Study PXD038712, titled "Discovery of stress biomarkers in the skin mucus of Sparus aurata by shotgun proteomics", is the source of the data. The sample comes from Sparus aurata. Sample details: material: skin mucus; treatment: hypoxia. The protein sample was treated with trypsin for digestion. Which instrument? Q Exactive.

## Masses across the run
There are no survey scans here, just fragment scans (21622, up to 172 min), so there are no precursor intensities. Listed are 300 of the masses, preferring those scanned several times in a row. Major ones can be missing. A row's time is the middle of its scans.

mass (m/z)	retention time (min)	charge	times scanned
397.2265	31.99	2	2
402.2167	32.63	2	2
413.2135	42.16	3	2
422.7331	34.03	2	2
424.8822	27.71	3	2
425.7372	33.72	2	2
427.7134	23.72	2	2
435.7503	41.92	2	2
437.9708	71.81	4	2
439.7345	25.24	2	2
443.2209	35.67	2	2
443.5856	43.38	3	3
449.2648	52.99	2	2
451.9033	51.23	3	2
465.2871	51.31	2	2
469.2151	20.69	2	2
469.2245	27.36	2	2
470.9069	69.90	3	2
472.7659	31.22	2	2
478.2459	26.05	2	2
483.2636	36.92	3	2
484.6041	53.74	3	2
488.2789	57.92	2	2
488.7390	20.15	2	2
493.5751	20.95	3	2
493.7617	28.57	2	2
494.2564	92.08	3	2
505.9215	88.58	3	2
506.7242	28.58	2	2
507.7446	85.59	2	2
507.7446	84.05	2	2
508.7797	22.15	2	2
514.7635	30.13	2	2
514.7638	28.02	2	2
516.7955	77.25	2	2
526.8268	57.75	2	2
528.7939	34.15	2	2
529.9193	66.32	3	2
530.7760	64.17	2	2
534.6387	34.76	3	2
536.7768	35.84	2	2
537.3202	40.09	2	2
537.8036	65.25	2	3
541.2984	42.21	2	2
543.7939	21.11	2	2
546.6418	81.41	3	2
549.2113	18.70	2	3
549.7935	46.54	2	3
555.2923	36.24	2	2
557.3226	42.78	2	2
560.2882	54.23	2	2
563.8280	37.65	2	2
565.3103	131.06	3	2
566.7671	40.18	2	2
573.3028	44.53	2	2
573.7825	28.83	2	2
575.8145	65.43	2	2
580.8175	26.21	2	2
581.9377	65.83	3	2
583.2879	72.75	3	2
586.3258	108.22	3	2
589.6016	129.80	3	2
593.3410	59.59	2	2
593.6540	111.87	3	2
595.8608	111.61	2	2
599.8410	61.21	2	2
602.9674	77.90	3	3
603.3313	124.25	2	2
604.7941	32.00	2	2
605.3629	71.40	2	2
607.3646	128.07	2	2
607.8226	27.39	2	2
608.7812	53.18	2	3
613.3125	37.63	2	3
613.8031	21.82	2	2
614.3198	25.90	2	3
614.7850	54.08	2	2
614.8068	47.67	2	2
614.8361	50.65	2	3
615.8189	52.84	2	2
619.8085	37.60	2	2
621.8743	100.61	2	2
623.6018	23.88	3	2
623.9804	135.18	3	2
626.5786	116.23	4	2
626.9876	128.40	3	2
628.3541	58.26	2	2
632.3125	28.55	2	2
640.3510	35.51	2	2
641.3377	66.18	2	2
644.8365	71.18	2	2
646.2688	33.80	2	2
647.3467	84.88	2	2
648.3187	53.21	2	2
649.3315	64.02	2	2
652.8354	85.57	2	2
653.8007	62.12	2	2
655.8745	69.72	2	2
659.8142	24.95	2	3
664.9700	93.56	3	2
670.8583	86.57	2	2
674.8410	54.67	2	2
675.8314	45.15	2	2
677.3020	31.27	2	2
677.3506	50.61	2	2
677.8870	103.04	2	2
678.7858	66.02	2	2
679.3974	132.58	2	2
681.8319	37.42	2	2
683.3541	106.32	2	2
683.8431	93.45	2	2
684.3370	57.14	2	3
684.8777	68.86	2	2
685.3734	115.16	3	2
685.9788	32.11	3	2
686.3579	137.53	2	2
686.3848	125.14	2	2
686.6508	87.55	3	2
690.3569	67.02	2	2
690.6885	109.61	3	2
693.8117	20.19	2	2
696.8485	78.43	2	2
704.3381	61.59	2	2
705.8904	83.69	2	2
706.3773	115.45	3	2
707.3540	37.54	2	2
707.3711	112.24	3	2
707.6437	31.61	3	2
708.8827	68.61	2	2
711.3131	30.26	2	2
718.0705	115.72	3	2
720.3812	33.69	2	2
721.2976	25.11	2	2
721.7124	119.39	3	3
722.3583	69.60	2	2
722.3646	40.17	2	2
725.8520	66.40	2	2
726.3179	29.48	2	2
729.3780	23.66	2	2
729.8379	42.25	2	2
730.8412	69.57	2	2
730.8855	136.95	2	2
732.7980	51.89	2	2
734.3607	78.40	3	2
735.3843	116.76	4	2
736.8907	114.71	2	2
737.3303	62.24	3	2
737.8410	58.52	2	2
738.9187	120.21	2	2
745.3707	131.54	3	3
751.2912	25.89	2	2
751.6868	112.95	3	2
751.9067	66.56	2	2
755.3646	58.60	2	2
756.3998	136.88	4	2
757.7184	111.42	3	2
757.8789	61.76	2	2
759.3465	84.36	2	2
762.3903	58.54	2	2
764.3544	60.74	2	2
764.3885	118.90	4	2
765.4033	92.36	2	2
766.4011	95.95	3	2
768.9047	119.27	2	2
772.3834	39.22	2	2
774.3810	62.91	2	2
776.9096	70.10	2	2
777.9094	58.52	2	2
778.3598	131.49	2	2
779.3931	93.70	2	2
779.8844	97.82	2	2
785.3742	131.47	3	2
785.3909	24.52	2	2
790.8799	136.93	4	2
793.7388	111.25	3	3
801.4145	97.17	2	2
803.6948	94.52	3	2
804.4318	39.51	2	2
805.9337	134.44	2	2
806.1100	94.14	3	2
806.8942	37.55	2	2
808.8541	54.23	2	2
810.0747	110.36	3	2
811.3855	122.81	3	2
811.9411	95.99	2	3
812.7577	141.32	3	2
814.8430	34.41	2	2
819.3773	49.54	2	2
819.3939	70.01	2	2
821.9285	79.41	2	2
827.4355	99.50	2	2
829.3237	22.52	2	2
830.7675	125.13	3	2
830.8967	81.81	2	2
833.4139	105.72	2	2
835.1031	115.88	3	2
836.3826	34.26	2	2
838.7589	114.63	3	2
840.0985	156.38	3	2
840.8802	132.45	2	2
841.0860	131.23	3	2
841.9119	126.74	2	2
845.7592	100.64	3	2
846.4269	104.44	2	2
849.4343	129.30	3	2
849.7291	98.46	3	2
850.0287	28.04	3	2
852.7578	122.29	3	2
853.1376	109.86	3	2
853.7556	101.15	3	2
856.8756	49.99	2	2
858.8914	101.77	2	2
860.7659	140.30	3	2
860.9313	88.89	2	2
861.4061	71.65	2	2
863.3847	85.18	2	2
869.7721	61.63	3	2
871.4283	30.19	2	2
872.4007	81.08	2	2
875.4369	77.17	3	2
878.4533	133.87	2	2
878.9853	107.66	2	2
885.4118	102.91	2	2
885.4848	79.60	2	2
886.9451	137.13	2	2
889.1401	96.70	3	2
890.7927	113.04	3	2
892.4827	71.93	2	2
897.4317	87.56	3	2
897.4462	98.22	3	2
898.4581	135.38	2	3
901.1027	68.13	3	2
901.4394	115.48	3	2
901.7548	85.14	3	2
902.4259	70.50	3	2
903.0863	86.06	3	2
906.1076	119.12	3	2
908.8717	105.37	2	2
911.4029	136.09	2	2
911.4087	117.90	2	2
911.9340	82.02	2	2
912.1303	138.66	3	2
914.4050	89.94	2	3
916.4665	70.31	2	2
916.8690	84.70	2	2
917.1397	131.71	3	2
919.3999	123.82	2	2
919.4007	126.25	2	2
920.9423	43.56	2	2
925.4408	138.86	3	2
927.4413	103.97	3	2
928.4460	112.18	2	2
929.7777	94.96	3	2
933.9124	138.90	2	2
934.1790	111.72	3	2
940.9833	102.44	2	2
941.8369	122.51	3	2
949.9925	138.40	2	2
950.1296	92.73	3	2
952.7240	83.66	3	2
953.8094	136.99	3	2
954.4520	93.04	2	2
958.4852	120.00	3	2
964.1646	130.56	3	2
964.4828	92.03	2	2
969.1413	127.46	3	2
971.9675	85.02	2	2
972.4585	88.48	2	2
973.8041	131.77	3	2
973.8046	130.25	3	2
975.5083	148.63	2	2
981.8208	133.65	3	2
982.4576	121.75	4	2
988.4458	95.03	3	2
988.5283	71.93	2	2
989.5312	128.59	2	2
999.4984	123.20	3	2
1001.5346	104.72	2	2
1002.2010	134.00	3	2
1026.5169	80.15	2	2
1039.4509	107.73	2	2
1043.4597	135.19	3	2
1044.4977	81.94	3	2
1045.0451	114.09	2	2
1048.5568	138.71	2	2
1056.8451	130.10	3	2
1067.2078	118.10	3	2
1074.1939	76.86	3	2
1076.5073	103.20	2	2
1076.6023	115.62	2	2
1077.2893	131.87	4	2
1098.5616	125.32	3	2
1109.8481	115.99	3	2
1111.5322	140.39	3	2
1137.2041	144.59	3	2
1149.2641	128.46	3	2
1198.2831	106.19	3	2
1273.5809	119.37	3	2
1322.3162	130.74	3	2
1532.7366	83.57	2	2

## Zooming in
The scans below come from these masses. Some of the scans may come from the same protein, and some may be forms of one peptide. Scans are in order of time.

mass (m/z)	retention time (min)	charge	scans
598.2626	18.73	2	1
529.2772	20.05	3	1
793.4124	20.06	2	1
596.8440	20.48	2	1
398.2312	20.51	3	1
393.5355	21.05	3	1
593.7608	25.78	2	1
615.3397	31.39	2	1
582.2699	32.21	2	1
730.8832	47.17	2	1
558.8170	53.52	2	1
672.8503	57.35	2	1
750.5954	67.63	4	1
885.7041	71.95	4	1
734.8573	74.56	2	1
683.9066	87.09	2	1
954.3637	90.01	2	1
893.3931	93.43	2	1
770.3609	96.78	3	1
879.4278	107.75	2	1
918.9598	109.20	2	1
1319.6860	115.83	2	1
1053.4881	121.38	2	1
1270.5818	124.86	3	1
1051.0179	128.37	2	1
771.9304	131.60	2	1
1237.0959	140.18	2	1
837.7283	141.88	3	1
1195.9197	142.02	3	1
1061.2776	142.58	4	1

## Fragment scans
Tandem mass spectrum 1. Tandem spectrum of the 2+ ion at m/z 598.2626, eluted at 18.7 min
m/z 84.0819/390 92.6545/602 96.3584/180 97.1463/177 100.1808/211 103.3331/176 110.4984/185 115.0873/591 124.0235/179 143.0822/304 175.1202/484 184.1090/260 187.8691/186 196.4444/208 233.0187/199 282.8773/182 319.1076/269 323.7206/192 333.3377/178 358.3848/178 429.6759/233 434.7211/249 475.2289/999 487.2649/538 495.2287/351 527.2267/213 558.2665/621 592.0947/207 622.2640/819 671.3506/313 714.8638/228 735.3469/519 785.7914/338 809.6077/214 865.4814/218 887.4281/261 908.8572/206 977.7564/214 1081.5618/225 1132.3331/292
Matched peaks:
m/z 475.2289: y4
m/z 622.2640: y5
m/z 558.2665: y5-CH4SO
m/z 115.0873: a2
m/z 735.3469: y6
m/z 175.1202: y1
m/z 495.2287: y10-CH4SO^2
m/z 671.3506: y6-CH4SO
m/z 143.0822: b2
m/z 319.1076: int(M(ox)GN)
m/z 527.2267: y10^2
Proposed sequence: AAGGGM(ox)IM(ox)GNER - very likely, 90%

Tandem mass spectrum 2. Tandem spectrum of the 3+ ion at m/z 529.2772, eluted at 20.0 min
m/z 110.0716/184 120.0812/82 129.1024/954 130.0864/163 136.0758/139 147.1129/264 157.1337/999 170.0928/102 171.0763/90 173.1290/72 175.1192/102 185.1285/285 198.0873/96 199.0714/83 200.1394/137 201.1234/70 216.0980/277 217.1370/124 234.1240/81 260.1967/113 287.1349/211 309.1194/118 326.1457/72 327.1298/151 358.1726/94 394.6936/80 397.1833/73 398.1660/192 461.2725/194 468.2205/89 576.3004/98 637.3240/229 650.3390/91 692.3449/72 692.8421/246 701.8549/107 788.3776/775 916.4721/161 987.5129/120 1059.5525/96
Matched peaks:
m/z 157.1337: a2
m/z 129.1024: y1-H2O
m/z 788.3776: y7
m/z 185.1285: b2
m/z 216.0980: int(QS)
m/z 147.1129: y1
m/z 692.8421: y13-NH3^2
m/z 637.3240: y12^2
m/z 287.1349: int(SQA)
m/z 461.2725: y4
m/z 130.0864: y1-NH3
m/z 916.4721: y8
m/z 200.1394: int(AK)
m/z 987.5129: y9
m/z 260.1967: y2
m/z 576.3004: y5
m/z 198.0873: int(QS-H2O)
m/z 358.1726: int(SQAA)
m/z 394.6936: y7^2
m/z 692.3449: y13-H2O^2
Proposed sequence: ALQSQAAKPDDSNLK - near certain, 99%

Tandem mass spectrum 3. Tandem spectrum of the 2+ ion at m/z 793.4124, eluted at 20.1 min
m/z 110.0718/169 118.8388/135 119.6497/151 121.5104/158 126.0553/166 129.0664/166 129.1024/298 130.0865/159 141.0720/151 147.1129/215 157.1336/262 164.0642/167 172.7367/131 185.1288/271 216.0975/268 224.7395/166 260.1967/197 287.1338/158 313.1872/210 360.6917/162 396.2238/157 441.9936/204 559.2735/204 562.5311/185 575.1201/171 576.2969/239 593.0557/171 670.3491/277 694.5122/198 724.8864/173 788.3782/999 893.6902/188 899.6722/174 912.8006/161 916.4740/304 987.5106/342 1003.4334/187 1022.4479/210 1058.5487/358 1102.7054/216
Same neutral mass as scan 2, at another charge and at about the same time. Shared peaks include that scan's b2, y1, y2, y5, y7, y8 and y9.
Matched peaks:
m/z 788.3782: y7
m/z 1058.5487: y10
m/z 987.5106: y9
m/z 916.4740: y8
m/z 129.1024: y1-H2O
m/z 670.3491: b7
m/z 185.1288: b2
m/z 216.0975: int(QS)
m/z 157.1336: a2
m/z 576.2969: y5
m/z 147.1129: y1
m/z 313.1872: b3
m/z 559.2735: y5-NH3
m/z 260.1967: y2
m/z 130.0865: y1-NH3
m/z 287.1338: int(SQA)
Proposed sequence: ALQSQAAKPDDSNLK - near certain, 99%

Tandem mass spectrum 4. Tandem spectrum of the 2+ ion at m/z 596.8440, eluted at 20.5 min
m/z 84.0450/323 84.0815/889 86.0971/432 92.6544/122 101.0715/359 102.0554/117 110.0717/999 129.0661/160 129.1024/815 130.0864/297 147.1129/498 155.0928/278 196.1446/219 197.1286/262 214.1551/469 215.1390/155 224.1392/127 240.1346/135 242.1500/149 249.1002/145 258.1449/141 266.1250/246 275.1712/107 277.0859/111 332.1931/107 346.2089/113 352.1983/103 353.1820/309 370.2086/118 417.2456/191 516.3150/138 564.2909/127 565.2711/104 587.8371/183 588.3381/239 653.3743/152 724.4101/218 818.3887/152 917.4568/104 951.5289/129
Matched peaks:
m/z 110.0717: imm. H
m/z 84.0815: imm. K-NH3
m/z 129.1024: y1-H2O
m/z 147.1129: y1
m/z 214.1551: a2
m/z 86.0971: imm. L/I
m/z 101.0715: a1
m/z 84.0450: imm. Q-NH3
m/z 353.1820: b3-NH3
m/z 130.0864: y1-NH3
m/z 588.3381: precursor-H2O^2+i
m/z 724.4101: y7
m/z 417.2456: y4
m/z 587.8371: precursor-H2O^2
m/z 653.3743: y6
m/z 242.1500: b2
m/z 258.1449: y2-NH3
m/z 516.3150: y5
m/z 951.5289: y9
m/z 224.1392: b2-H2O
m/z 370.2086: b3
m/z 346.2089: y3
m/z 275.1712: y2
m/z 352.1983: b3-H2O
Proposed sequence: QIQVAHVAAQK - near certain, 99%

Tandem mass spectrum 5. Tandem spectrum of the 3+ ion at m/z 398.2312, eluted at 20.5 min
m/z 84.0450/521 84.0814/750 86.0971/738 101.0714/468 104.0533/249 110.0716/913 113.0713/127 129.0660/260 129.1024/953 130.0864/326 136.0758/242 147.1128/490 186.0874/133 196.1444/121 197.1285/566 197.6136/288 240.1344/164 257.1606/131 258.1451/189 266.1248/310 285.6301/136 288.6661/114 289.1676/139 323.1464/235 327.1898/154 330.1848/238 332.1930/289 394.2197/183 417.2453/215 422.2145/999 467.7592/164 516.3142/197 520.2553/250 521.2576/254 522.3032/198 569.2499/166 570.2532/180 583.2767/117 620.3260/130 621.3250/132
The same neutral mass as scan 4, in a different charge state and at about the same time. Shared peaks include that scan's y1, y4 and y5.
Matched peaks:
m/z 129.1024: y1-H2O
m/z 110.0716: imm. H
m/z 84.0814: imm. K-NH3
m/z 86.0971: imm. L/I
m/z 84.0450: imm. Q-NH3
m/z 147.1128: y1
m/z 101.0714: a1
m/z 130.0864: y1-NH3
m/z 330.1848: b6-H2O^2
m/z 417.2453: y4
m/z 522.3032: b5-H2O
m/z 516.3142: y5
m/z 258.1451: y2-NH3
m/z 467.7592: y9-NH3^2
m/z 327.1898: y6^2
m/z 257.1606: y2-H2O
Proposed sequence: QIQVAHVAAQK - very likely, 90%

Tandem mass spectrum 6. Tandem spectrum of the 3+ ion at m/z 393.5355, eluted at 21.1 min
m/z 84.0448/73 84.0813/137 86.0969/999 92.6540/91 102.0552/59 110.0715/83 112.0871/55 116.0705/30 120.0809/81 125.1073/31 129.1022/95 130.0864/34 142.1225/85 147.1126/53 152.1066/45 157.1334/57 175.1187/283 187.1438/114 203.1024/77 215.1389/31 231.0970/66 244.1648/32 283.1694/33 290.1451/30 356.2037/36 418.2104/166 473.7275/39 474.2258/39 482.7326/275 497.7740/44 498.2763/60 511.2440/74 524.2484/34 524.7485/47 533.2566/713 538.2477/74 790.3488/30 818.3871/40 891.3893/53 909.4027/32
Matched peaks:
m/z 86.0969: imm. L/I
m/z 533.2566: y8^2
m/z 175.1187: y1
m/z 482.7326: y7^2
m/z 187.1438: a2
m/z 120.0809: imm. F
m/z 203.1024: int(TE-CO)
m/z 84.0448: imm. E-H2O
m/z 231.0970: int(TE)
m/z 102.0552: imm. E
m/z 112.0871: imm. R-NH3
m/z 524.7485: y8-NH3^2
m/z 818.3871: y6-NH3
m/z 474.2258: y7-H2O^2+i
m/z 473.7275: y7-H2O^2
m/z 524.2484: y8-H2O^2
m/z 215.1389: b2
m/z 290.1451: y2
Proposed sequence: LTENFRQDR - near certain, 99%

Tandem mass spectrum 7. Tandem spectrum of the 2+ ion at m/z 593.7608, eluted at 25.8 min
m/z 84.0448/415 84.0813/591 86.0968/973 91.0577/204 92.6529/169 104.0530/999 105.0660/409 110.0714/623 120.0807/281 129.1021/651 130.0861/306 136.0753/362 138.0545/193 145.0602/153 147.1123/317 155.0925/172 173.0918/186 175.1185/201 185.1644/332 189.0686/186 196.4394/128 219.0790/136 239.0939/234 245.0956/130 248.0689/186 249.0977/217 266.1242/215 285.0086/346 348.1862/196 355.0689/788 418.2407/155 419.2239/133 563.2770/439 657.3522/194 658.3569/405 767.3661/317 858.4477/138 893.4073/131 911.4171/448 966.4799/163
Matched peaks:
m/z 104.0530: imm. M
m/z 129.1021: y1-H2O
m/z 84.0813: imm. K-NH3
m/z 911.4171: y11
m/z 563.2770: y7
m/z 147.1123: y1
m/z 767.3661: y9
m/z 130.0861: y1-NH3
m/z 120.0807: imm. F
m/z 348.1862: y4
m/z 145.0602: b2
m/z 419.2239: y5
m/z 893.4073: y11-H2O
Proposed sequence: SGMGSGFGSAGGSK - near certain, 99%

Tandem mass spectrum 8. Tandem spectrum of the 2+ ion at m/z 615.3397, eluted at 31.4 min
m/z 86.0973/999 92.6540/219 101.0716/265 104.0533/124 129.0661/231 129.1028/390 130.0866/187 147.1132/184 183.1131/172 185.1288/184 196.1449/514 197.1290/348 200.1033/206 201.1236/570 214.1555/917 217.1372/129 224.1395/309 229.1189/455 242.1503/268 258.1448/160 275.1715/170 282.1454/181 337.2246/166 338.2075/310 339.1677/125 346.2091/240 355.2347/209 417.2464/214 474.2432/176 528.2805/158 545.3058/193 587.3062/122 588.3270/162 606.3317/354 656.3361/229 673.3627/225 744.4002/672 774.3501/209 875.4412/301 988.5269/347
Matched peaks:
m/z 86.0973: imm. L/I
m/z 214.1555: a2
m/z 744.4002: y7
m/z 129.1028: y1-H2O
m/z 606.3317: precursor-H2O^2
m/z 988.5269: y9
m/z 338.2075: b3-NH3
m/z 224.1395: b2-H2O
m/z 875.4412: y8
m/z 242.1503: b2
m/z 101.0716: a1
m/z 346.2091: y3
m/z 656.3361: y6-NH3
m/z 673.3627: y6
m/z 417.2464: y4
m/z 355.2347: b3
m/z 200.1033: int(AQ)
m/z 545.3058: y5
m/z 130.0866: y1-NH3
m/z 147.1132: y1
m/z 275.1715: y2
m/z 337.2246: b3-H2O
m/z 258.1448: y2-NH3
m/z 528.2805: y5-NH3
m/z 104.0533: imm. M
Proposed sequence: QILMAQQAAQK - near certain, 99%

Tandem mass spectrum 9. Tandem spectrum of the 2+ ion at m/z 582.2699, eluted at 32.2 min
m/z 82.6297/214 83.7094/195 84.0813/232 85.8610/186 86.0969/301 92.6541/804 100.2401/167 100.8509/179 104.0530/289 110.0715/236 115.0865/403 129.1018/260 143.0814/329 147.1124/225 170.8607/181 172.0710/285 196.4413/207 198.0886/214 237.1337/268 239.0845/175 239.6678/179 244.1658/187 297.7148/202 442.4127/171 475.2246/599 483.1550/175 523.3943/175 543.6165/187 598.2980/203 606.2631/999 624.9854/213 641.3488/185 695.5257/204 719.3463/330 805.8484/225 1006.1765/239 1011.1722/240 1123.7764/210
Matched peaks:
m/z 606.2631: y5
m/z 475.2246: y4
m/z 115.0865: a2
m/z 719.3463: y6
m/z 143.0814: b2
m/z 86.0969: imm. L/I
m/z 104.0530: imm. M
m/z 172.0710: int(GGG)
Proposed sequence: AAGGGMIMGNER - very likely, 90%

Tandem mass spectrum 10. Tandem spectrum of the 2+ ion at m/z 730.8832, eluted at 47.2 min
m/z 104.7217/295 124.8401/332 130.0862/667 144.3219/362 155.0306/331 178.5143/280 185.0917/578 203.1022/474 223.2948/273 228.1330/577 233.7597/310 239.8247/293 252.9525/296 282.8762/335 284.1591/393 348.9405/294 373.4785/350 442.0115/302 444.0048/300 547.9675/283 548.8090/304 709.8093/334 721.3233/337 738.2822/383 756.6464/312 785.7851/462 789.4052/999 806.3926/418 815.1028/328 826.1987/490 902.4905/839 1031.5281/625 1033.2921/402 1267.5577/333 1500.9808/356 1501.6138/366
Matched peaks:
m/z 789.4052: y7
m/z 902.4905: y8
m/z 130.0862: y1-NH3
m/z 1031.5281: y9
m/z 185.0917: b2-H2O
m/z 203.1022: b2
m/z 284.1591: b3-H2O
Proposed sequence: TTVQELGQTENLK - very likely, 90%

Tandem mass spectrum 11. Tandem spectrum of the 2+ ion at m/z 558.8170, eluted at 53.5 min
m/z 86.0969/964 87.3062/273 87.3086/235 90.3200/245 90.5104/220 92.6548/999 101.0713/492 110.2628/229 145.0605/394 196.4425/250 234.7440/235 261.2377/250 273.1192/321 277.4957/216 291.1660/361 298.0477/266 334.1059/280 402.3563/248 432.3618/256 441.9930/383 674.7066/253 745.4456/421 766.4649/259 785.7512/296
Matched peaks:
m/z 86.0969: imm. L/I
m/z 101.0713: imm. Q
m/z 745.4456: y7
m/z 145.0605: b2
m/z 291.1660: y3
m/z 273.1192: b3
Proposed sequence: SGQVLEVIGSK - very likely, 90%

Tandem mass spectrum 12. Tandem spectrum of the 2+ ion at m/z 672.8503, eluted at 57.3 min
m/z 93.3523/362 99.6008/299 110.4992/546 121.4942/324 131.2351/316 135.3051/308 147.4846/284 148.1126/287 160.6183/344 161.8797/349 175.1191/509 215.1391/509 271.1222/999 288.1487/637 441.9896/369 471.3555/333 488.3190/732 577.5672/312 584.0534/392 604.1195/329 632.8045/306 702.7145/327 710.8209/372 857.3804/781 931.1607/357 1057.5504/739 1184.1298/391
Matched peaks:
m/z 271.1222: b2-NH3
m/z 857.3804: b7
m/z 1057.5504: y9
m/z 488.3190: y4
m/z 288.1487: b2
m/z 175.1191: y1
Proposed sequence: MRPELDDVTLR - very likely, 90%

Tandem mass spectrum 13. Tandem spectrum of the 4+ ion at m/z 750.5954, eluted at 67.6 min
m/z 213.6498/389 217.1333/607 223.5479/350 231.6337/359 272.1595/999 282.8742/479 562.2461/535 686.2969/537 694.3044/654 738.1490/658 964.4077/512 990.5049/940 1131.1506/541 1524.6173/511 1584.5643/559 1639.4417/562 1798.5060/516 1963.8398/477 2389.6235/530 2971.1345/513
Matched peaks: -
Proposed sequence: unknown

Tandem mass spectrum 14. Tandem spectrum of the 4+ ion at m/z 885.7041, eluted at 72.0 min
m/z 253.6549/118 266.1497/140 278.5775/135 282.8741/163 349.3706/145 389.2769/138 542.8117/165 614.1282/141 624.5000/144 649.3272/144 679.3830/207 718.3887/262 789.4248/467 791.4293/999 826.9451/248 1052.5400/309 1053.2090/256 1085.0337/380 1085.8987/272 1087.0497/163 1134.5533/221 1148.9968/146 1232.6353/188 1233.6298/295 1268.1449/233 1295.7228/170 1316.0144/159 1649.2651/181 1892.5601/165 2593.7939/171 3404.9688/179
Matched peaks: -
Proposed sequence: none found

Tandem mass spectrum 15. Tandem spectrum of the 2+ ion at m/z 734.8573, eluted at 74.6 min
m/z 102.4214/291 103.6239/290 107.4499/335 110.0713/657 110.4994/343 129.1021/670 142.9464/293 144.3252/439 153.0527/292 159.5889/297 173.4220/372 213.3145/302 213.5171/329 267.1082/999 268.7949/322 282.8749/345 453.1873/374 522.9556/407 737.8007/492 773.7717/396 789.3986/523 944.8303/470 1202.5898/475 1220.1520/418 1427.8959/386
Matched peaks: -
Proposed sequence: not identified

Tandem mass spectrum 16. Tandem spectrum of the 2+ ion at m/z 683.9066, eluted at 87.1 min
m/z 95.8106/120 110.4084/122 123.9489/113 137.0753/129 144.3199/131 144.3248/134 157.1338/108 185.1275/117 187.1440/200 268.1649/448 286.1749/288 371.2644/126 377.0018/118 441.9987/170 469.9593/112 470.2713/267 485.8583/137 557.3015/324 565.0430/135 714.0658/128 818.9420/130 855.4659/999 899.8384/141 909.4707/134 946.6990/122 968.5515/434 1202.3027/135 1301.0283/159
Matched peaks:
m/z 855.4659: y8
m/z 268.1649: b3-H2O
m/z 968.5515: y9
m/z 557.3015: y5
m/z 286.1749: b3
m/z 470.2713: y4
m/z 185.1275: b2
m/z 157.1338: a2
Proposed sequence: LATLLGLQSPPTR - near certain, 99%

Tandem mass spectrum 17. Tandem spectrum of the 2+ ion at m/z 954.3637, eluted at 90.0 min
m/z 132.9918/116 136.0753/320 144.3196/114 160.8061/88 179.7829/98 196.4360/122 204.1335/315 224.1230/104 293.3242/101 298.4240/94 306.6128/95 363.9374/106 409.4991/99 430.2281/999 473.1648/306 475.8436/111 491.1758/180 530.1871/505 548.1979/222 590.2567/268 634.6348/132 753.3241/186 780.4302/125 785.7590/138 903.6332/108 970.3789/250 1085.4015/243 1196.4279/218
Matched peaks:
m/z 430.2281: y4
m/z 530.1871: b5-H2O
m/z 136.0753: imm. Y
m/z 204.1335: y2
m/z 473.1648: b4-H2O
m/z 590.2567: y5
m/z 970.3789: y8
m/z 1085.4015: y9
m/z 548.1979: b5
m/z 1196.4279: y10-NH3
m/z 753.3241: y6
m/z 491.1758: b4
Proposed sequence: (pyro)-QDYTGFQDGC(cam)YC(cam)PEGK - near certain, 99%

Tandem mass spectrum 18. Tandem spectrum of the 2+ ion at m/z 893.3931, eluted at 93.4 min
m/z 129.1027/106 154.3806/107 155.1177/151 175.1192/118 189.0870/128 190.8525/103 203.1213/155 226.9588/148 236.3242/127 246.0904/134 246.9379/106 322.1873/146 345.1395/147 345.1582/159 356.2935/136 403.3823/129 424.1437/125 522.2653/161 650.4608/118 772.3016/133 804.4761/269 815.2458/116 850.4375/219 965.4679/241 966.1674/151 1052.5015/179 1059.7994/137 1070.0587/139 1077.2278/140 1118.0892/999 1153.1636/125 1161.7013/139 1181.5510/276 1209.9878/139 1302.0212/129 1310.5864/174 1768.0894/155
Matched peaks:
m/z 1181.5510: y11
m/z 965.4679: y9
m/z 850.4375: y8
m/z 1052.5015: y10
m/z 1310.5864: y12
m/z 522.2653: y4
m/z 345.1582: b3
m/z 203.1213: a2
m/z 322.1873: y2
m/z 175.1192: y1
Proposed sequence: VMNMEESN(deam)GSLAAEFR - near certain, 99%

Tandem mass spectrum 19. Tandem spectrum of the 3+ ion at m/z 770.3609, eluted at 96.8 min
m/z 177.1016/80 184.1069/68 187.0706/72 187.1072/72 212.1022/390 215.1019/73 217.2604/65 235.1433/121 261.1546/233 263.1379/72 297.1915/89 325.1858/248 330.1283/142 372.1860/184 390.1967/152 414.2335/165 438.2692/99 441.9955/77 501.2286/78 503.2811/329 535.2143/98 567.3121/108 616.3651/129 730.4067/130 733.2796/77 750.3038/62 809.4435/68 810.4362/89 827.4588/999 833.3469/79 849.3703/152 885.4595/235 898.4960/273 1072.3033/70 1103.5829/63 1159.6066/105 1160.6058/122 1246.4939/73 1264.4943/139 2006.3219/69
Matched peaks:
m/z 827.4588: y7
m/z 212.1022: int(PN)
m/z 503.2811: y4
m/z 898.4960: y8
m/z 325.1858: int(PNI)
m/z 261.1546: y2
m/z 372.1860: y3-H2O
m/z 414.2335: y7^2
m/z 849.3703: b8
m/z 390.1967: y3
m/z 1264.4943: b13
m/z 730.4067: y6
m/z 616.3651: y5
m/z 1160.6058: y11+i
m/z 567.3121: int(PNILE)
m/z 1159.6066: y11
m/z 438.2692: int(PNIL)
m/z 535.2143: b5
m/z 810.4362: y7-NH3
m/z 733.2796: b7-NH3
m/z 1246.4939: b13-H2O
m/z 187.0706: int(DA)
m/z 809.4435: y7-H2O
m/z 184.1069: int(PN-CO)
m/z 750.3038: b7
Proposed sequence: YGQDATNVGDEGGFAPNILENK - near certain, 99%

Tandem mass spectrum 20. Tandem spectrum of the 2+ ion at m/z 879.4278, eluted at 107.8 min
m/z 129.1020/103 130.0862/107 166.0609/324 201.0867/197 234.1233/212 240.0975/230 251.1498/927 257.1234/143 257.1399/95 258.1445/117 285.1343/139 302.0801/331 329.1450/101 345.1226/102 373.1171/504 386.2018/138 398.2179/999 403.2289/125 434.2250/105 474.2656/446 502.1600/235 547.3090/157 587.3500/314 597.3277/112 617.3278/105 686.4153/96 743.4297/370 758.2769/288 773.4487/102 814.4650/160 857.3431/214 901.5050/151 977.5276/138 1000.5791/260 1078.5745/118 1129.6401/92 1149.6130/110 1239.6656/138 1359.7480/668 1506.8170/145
Matched peaks:
m/z 373.1171: b4
m/z 474.2656: y4
m/z 302.0801: b3
m/z 587.3500: y5
m/z 758.2769: b7
m/z 1000.5791: y9
m/z 502.1600: b5
m/z 857.3431: b8
m/z 901.5050: y8
m/z 1239.6656: y11-NH3
m/z 386.2018: y3-NH3
m/z 403.2289: y3
m/z 258.1445: y2-NH3
m/z 130.0862: y1-NH3
m/z 129.1020: y1-H2O
m/z 345.1226: a4
m/z 773.4487: y7
m/z 329.1450: int(AEQ)
m/z 686.4153: y6
Proposed sequence: C(pyrocam)SAAEQQVQSVLAQQK - likely, 70%

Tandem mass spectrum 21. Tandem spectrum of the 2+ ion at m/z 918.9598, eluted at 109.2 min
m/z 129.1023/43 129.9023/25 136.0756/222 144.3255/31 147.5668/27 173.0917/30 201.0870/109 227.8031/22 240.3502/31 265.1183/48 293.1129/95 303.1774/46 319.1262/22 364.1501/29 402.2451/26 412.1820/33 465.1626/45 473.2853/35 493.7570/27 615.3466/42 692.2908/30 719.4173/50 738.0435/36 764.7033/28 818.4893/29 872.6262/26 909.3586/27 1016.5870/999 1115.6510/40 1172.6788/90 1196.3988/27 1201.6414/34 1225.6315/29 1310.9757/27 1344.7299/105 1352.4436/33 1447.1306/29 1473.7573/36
Matched peaks:
m/z 1016.5870: y10
m/z 136.0756: imm. Y
m/z 201.0870: b2
m/z 1344.7299: y14
m/z 293.1129: int(EY)
m/z 1172.6788: y12
m/z 719.4173: y7
m/z 265.1183: int(EY-CO)
m/z 303.1774: y3
m/z 465.1626: int(YEGD)
m/z 615.3466: int(PTVFVA)
m/z 1115.6510: y11
m/z 1473.7573: y15
m/z 473.2853: y5
m/z 173.0917: a2
m/z 818.4893: y8
m/z 364.1501: b3
m/z 402.2451: y4
Proposed sequence: AEYEGDGVPTVFVAVAGR - near certain, 99%

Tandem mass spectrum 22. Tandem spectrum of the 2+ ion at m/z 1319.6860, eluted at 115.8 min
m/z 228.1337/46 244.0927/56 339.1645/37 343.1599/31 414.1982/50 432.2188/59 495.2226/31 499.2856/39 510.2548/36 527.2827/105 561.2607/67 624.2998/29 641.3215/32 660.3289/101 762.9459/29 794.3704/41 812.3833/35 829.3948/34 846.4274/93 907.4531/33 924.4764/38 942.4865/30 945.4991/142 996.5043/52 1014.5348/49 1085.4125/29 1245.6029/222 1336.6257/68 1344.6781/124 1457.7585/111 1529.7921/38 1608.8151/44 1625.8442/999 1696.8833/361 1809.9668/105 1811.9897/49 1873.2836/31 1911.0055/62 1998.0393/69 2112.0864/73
Matched peaks:
m/z 1625.8442: y15
m/z 1696.8833: y16
m/z 1245.6029: y11
m/z 945.4991: y8
m/z 1344.6781: y12
m/z 1457.7585: y13
m/z 527.2827: b5
m/z 1809.9668: y17
m/z 660.3289: y5
m/z 846.4274: y7
m/z 2112.0864: y20
m/z 1998.0393: y19
m/z 561.2607: y4
m/z 1911.0055: y18
m/z 432.2188: y3
m/z 244.0927: int(EN)
m/z 996.5043: b10-NH3
m/z 414.1982: b4
m/z 228.1337: int(NI)
m/z 1608.8151: y15-NH3
m/z 499.2856: a5
m/z 924.4764: b9-H2O
m/z 510.2548: b5-NH3
m/z 812.3833: b8-NH3
m/z 829.3948: b8
m/z 641.3215: b6
m/z 343.1599: int(VEN)
m/z 942.4865: b9
m/z 624.2998: b6-NH3
Proposed sequence: AVENINSTIAPALVGQDVSVVEQER - near certain, 99%

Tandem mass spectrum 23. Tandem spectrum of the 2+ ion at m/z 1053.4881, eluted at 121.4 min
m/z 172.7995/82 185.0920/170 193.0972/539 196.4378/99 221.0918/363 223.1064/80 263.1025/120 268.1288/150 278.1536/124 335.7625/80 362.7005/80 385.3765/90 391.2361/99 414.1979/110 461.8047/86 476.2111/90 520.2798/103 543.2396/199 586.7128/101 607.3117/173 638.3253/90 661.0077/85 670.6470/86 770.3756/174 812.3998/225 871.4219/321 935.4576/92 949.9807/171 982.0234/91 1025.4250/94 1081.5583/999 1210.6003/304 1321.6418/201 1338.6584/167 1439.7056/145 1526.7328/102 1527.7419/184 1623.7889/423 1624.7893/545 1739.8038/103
Matched peaks:
m/z 1081.5583: y9
m/z 1624.7893: y14+i
m/z 193.0972: a2
m/z 1623.7889: y14
m/z 221.0918: b2
m/z 871.4219: y7
m/z 1210.6003: y10
m/z 812.3998: y14^2
m/z 1321.6418: y11-NH3
m/z 543.2396: int(PSTQE)
m/z 1527.7419: y13+i
m/z 770.3756: y6
m/z 607.3117: y5
m/z 185.0920: int(PS)
m/z 1338.6584: y11
m/z 1439.7056: y12
m/z 278.1536: y2
m/z 263.1025: int(FD)
m/z 414.1979: int(PSTQ)
m/z 520.2798: y4
m/z 1526.7328: y13
m/z 391.2361: y3
m/z 1025.4250: b9
Proposed sequence: GYFDPSTQEPLTYSELMK - near certain, 99%

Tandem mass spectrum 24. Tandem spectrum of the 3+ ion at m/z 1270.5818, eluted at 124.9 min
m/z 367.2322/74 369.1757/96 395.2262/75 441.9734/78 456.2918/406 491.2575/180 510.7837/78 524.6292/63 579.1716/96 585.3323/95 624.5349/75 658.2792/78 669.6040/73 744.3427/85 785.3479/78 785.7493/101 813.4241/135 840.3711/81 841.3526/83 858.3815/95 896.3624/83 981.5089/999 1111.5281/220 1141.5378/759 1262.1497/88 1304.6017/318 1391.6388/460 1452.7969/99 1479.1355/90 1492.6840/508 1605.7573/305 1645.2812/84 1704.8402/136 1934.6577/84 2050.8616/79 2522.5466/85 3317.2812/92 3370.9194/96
Matched peaks:
m/z 981.5089: y9
m/z 1141.5378: y10
m/z 1492.6840: y13
m/z 1391.6388: y12
m/z 456.2918: y4
m/z 1304.6017: y11
m/z 1605.7573: y14
m/z 1111.5281: b11
m/z 491.2575: y9^2
m/z 1704.8402: y15
m/z 813.4241: y7
m/z 585.3323: y5
m/z 858.3815: b8
m/z 744.3427: b7
m/z 841.3526: b8-NH3
m/z 840.3711: b8-H2O
m/z 395.2262: b4-H2O
Proposed sequence: ELGLSEDNPGVYNGSWGGSGEVITSYC(cam)PANNEPIAR - very likely, 90%

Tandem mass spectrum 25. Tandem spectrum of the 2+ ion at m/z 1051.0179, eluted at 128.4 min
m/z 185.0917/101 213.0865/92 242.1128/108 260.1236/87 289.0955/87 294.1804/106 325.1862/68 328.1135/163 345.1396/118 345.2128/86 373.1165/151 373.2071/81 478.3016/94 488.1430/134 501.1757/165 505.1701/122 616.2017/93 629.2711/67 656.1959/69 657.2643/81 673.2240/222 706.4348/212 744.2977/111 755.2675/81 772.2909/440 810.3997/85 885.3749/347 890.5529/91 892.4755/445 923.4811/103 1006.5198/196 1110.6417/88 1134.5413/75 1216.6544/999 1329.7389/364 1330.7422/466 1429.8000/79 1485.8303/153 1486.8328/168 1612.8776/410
Matched peaks:
m/z 1216.6544: y11
m/z 1330.7422: y12+i
m/z 892.4755: y8
m/z 772.2909: b7
m/z 1329.7389: y12
m/z 885.3749: b8
m/z 673.2240: b6
m/z 1006.5198: y9
m/z 1486.8328: y14+i
m/z 501.1757: int(PDC(cam)Q)
m/z 328.1135: b3
m/z 1485.8303: y14
m/z 373.1165: int(PDC(cam))
m/z 488.1430: b4
m/z 744.2977: a7
m/z 294.1804: y2
m/z 185.0917: a2
m/z 478.3016: y4
m/z 616.2017: b5
m/z 213.0865: b2
m/z 289.0955: int(C(cam)Q)
m/z 657.2643: int(PDC(cam)QGV)
m/z 755.2675: b7-NH3
m/z 656.1959: b6-NH3
m/z 325.1862: int(PIN)
Proposed sequence: DPDC(cam)QGVLPINPSTEALFK - near certain, 99%
Probably mixed in: TTGIVLDSGDGVSHTVPIYEGYALPHAILR, charge 3, m/z 1051.22; its peaks: b3 260.1236, b4 373.2071, y6 706.4348, y8 890.5529, y10 1110.6417, y14 1612.8776

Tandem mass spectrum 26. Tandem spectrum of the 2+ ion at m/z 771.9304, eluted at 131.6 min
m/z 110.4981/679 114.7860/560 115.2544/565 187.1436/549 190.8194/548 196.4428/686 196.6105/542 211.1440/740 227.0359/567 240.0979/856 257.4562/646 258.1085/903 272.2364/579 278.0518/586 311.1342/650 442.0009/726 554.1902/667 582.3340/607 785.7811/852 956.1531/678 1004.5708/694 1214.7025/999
Matched peaks:
m/z 1214.7025: y10
m/z 258.1085: b2
m/z 240.0979: b2-H2O
m/z 1004.5708: y8
m/z 311.1342: b3-H2O
Proposed sequence: QEAPLFQLLVQEK - very likely, 90%

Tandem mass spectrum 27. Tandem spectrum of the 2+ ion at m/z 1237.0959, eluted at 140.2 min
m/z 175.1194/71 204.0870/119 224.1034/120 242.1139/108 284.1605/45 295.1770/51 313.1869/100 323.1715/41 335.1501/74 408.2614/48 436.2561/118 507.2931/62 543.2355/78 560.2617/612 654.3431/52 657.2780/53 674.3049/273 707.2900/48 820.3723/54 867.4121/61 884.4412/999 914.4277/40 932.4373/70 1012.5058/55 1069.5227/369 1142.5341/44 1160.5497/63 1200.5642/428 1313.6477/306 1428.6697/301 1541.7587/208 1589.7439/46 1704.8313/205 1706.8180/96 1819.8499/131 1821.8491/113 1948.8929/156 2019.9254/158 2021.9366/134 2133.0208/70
Matched peaks:
m/z 884.4412: y7
m/z 560.2617: y4
m/z 1200.5642: y10
m/z 1069.5227: y9
m/z 1313.6477: y11
m/z 1428.6697: y12
m/z 674.3049: y5
m/z 1541.7587: y13
m/z 1704.8313: y14
m/z 2019.9254: y17
m/z 1948.8929: y16
m/z 1819.8499: y15
m/z 224.1034: b3-H2O
m/z 436.2561: b5-H2O
m/z 242.1139: b3
m/z 543.2355: y4-NH3
m/z 335.1501: y2
m/z 175.1194: y1
m/z 2133.0208: y18
m/z 932.4373: b9
m/z 1160.5497: b11
m/z 507.2931: b6-H2O
m/z 867.4121: y7-NH3
m/z 1012.5058: y8
m/z 657.2780: y5-NH3
m/z 654.3431: b7
m/z 1589.7439: b15
m/z 284.1605: int(PSV)
m/z 1142.5341: b11-H2O
m/z 323.1715: b4-H2O
m/z 914.4277: b9-H2O
Proposed sequence: GPSVLAEDYLDIMGQPINPQC(cam)R - near certain, 99%

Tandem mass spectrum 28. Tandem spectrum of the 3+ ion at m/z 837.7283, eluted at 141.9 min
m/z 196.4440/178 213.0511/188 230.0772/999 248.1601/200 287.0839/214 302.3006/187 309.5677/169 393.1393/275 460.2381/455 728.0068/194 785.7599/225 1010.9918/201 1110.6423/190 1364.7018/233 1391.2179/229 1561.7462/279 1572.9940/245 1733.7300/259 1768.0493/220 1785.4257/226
Matched peaks: -
Proposed sequence: no peptide assigned

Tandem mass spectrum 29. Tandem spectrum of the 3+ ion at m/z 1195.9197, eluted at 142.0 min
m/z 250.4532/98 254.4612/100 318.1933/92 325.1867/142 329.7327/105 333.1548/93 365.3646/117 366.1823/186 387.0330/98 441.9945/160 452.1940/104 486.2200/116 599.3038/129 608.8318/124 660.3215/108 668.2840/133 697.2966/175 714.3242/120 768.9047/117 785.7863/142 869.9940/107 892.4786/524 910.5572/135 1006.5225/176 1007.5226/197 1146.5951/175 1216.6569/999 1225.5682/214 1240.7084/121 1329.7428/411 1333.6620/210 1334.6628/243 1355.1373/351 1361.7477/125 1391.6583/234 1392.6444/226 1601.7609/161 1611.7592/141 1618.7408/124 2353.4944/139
Relative to scan 25, this peptide measures about 1484.72 Da heavier. The peaks in common include that scan's y8, y9, y11 and y12.
Matched peaks:
m/z 1216.6569: y11
m/z 892.4786: y8
m/z 1329.7428: y12
m/z 1225.5682: b22-NH3^2
m/z 1007.5226: y9+i
m/z 366.1823: b3
m/z 1006.5225: y9
m/z 697.2966: b6-NH3
m/z 325.1867: int(PIN)
m/z 599.3038: int(PSTEAL)
m/z 608.8318: y11^2
m/z 714.3242: b6
m/z 486.2200: int(PSTEA)
m/z 333.1548: int(FAN)
Proposed sequence: FAFANYINSSLEKDPDC(cam)QGVLPINPSTEALFK - toss-up, 60%

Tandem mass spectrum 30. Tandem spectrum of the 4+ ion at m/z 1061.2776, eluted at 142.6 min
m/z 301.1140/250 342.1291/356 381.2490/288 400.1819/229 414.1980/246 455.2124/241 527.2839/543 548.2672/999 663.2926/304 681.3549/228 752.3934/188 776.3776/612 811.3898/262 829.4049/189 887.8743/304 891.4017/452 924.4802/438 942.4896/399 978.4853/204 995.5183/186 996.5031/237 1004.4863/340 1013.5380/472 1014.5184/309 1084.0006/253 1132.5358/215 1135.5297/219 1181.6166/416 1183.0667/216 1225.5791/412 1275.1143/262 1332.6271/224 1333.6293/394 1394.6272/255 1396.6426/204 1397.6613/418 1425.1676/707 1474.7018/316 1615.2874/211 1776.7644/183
Compared with scan 22, the neutral mass is about 1603.72 Da heavier. Shared peaks include scan 22's b4, b5, b8 and b9.
Matched peaks:
m/z 548.2672: y5
m/z 1425.1676: y25^2
m/z 776.3776: y7
m/z 527.2839: b5
m/z 891.4017: y8
m/z 924.4802: b9-H2O
m/z 1181.6166: b12
m/z 1225.5791: y21^2
m/z 942.4896: b9
m/z 1004.4863: y9
m/z 1474.7018: y26^2
m/z 663.2926: y6
m/z 381.2490: int(PALV)
m/z 811.3898: b8-H2O
m/z 1275.1143: y22^2
m/z 1394.6272: y12
m/z 301.1140: int(GQD)
m/z 414.1980: b4
m/z 996.5031: b10-NH3
m/z 400.1819: int(VGQD)
m/z 1332.6271: y23^2
m/z 1135.5297: y10
m/z 1132.5358: y19^2
m/z 1615.2874: y29^2
m/z 829.4049: b8
m/z 995.5183: b10-H2O
Proposed sequence: AVENINSTIAPALVGQDVSVVEQERIDQMMLDLDGTENK - near certain, 99%

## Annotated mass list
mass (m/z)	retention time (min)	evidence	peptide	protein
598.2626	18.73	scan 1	AAGGGM(ox)IM(ox)GNER	Keratin 18b (A0A671XAV3) (or a close relative)
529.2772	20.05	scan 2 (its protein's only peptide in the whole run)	ALQSQAAKPDDSNLK	HOOK1 (rests on one peptide)
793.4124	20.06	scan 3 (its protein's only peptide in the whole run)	ALQSQAAKPDDSNLK	HOOK1 (rests on one peptide)
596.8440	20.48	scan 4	QIQVAHVAAQK	Plectin b (A0A671WSJ2)
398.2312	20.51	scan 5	QIQVAHVAAQK	Plectin b (A0A671WSJ2)
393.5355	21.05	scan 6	LTENFRQDR	PFKL
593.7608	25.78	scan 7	SGMGSGFGSAGGSK	Keratin 18b (A0A671XAV3) (or a close relative)
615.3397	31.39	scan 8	QILMAQQAAQK	Plectin b (A0A671WSJ2)
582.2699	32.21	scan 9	AAGGGMIMGNER	Keratin 18b (A0A671XAV3) (or a close relative)
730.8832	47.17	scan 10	TTVQELGQTENLK	Plectin b (A0A671WSJ2)
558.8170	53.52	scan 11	SGQVLEVIGSK	atp6v1ba
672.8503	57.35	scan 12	MRPELDDVTLR	Plectin b (A0A671WSJ2)
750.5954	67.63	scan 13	unlabelled	-
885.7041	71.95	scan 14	unlabelled	-
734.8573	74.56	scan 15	unlabelled	-
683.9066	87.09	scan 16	LATLLGLQSPPTR	EIF3A
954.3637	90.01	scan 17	(pyro)-QDYTGFQDGC(cam)YC(cam)PEGK	Mucin-2-like (A0A671WQB2)
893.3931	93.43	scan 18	VMNMEESN(deam)GSLAAEFR	STAT1
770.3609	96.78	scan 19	YGQDATNVGDEGGFAPNILENK	eno1b
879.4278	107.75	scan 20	C(pyrocam)SAAEQQVQSVLAQQK (uncertain)	Plectin b (A0A671WSJ2), if the peptide is right
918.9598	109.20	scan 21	AEYEGDGVPTVFVAVAGR	PAICS
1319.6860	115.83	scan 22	AVENINSTIAPALVGQDVSVVEQER	eno1b
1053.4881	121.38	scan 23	GYFDPSTQEPLTYSELMK	Plectin b (A0A671WSJ2)
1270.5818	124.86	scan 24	ELGLSEDNPGVYNGSWGGSGEVITSYC(cam)PANNEPIAR	ALDH7A1
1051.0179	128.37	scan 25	DPDC(cam)QGVLPINPSTEALFK	Plastin-3 (A0A671WPF7)
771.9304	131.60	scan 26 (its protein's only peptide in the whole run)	QEAPLFQLLVQEK	INPP1 (rests on one peptide)
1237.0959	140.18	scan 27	GPSVLAEDYLDIMGQPINPQC(cam)R	atp6v1ba
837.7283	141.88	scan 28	unlabelled	-
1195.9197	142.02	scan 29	FAFANYINSSLEKDPDC(cam)QGVLPINPSTEALFK (uncertain)	Plastin-3 (A0A671WPF7), if the peptide is right
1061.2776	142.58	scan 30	AVENINSTIAPALVGQDVSVVEQERIDQMMLDLDGTENK	eno1b

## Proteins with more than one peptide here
- Scans 1, 7 and 9: 2 peptides of Keratin 18b (LOC115584132, A0A671XAV3). These scans cover residues 65-90 of its 411 residues.
- Scans 4, 5, 8, 10, 12 and 23: 5 peptides of Plectin b (LOC115567390, A0A671WSJ2). These scans cover residues 548-558, 1616-1626, 2089-2099, 2723-2735 and 2897-2914 of its 4581 residues. Scan 20 may belong here too.
- Scans 11 and 27: 2 peptides of Vacuolar proton pump subunit B (atp6v1ba, A0A671UXZ1). These scans cover residues 74-84 and 133-154 of its 503 residues.
- Scans 19, 22 and 30: 3 peptides of phosphopyruvate hydratase (eno1b, A0A671XLL4). These scans cover residues 72-110 and 207-228 of its 441 residues.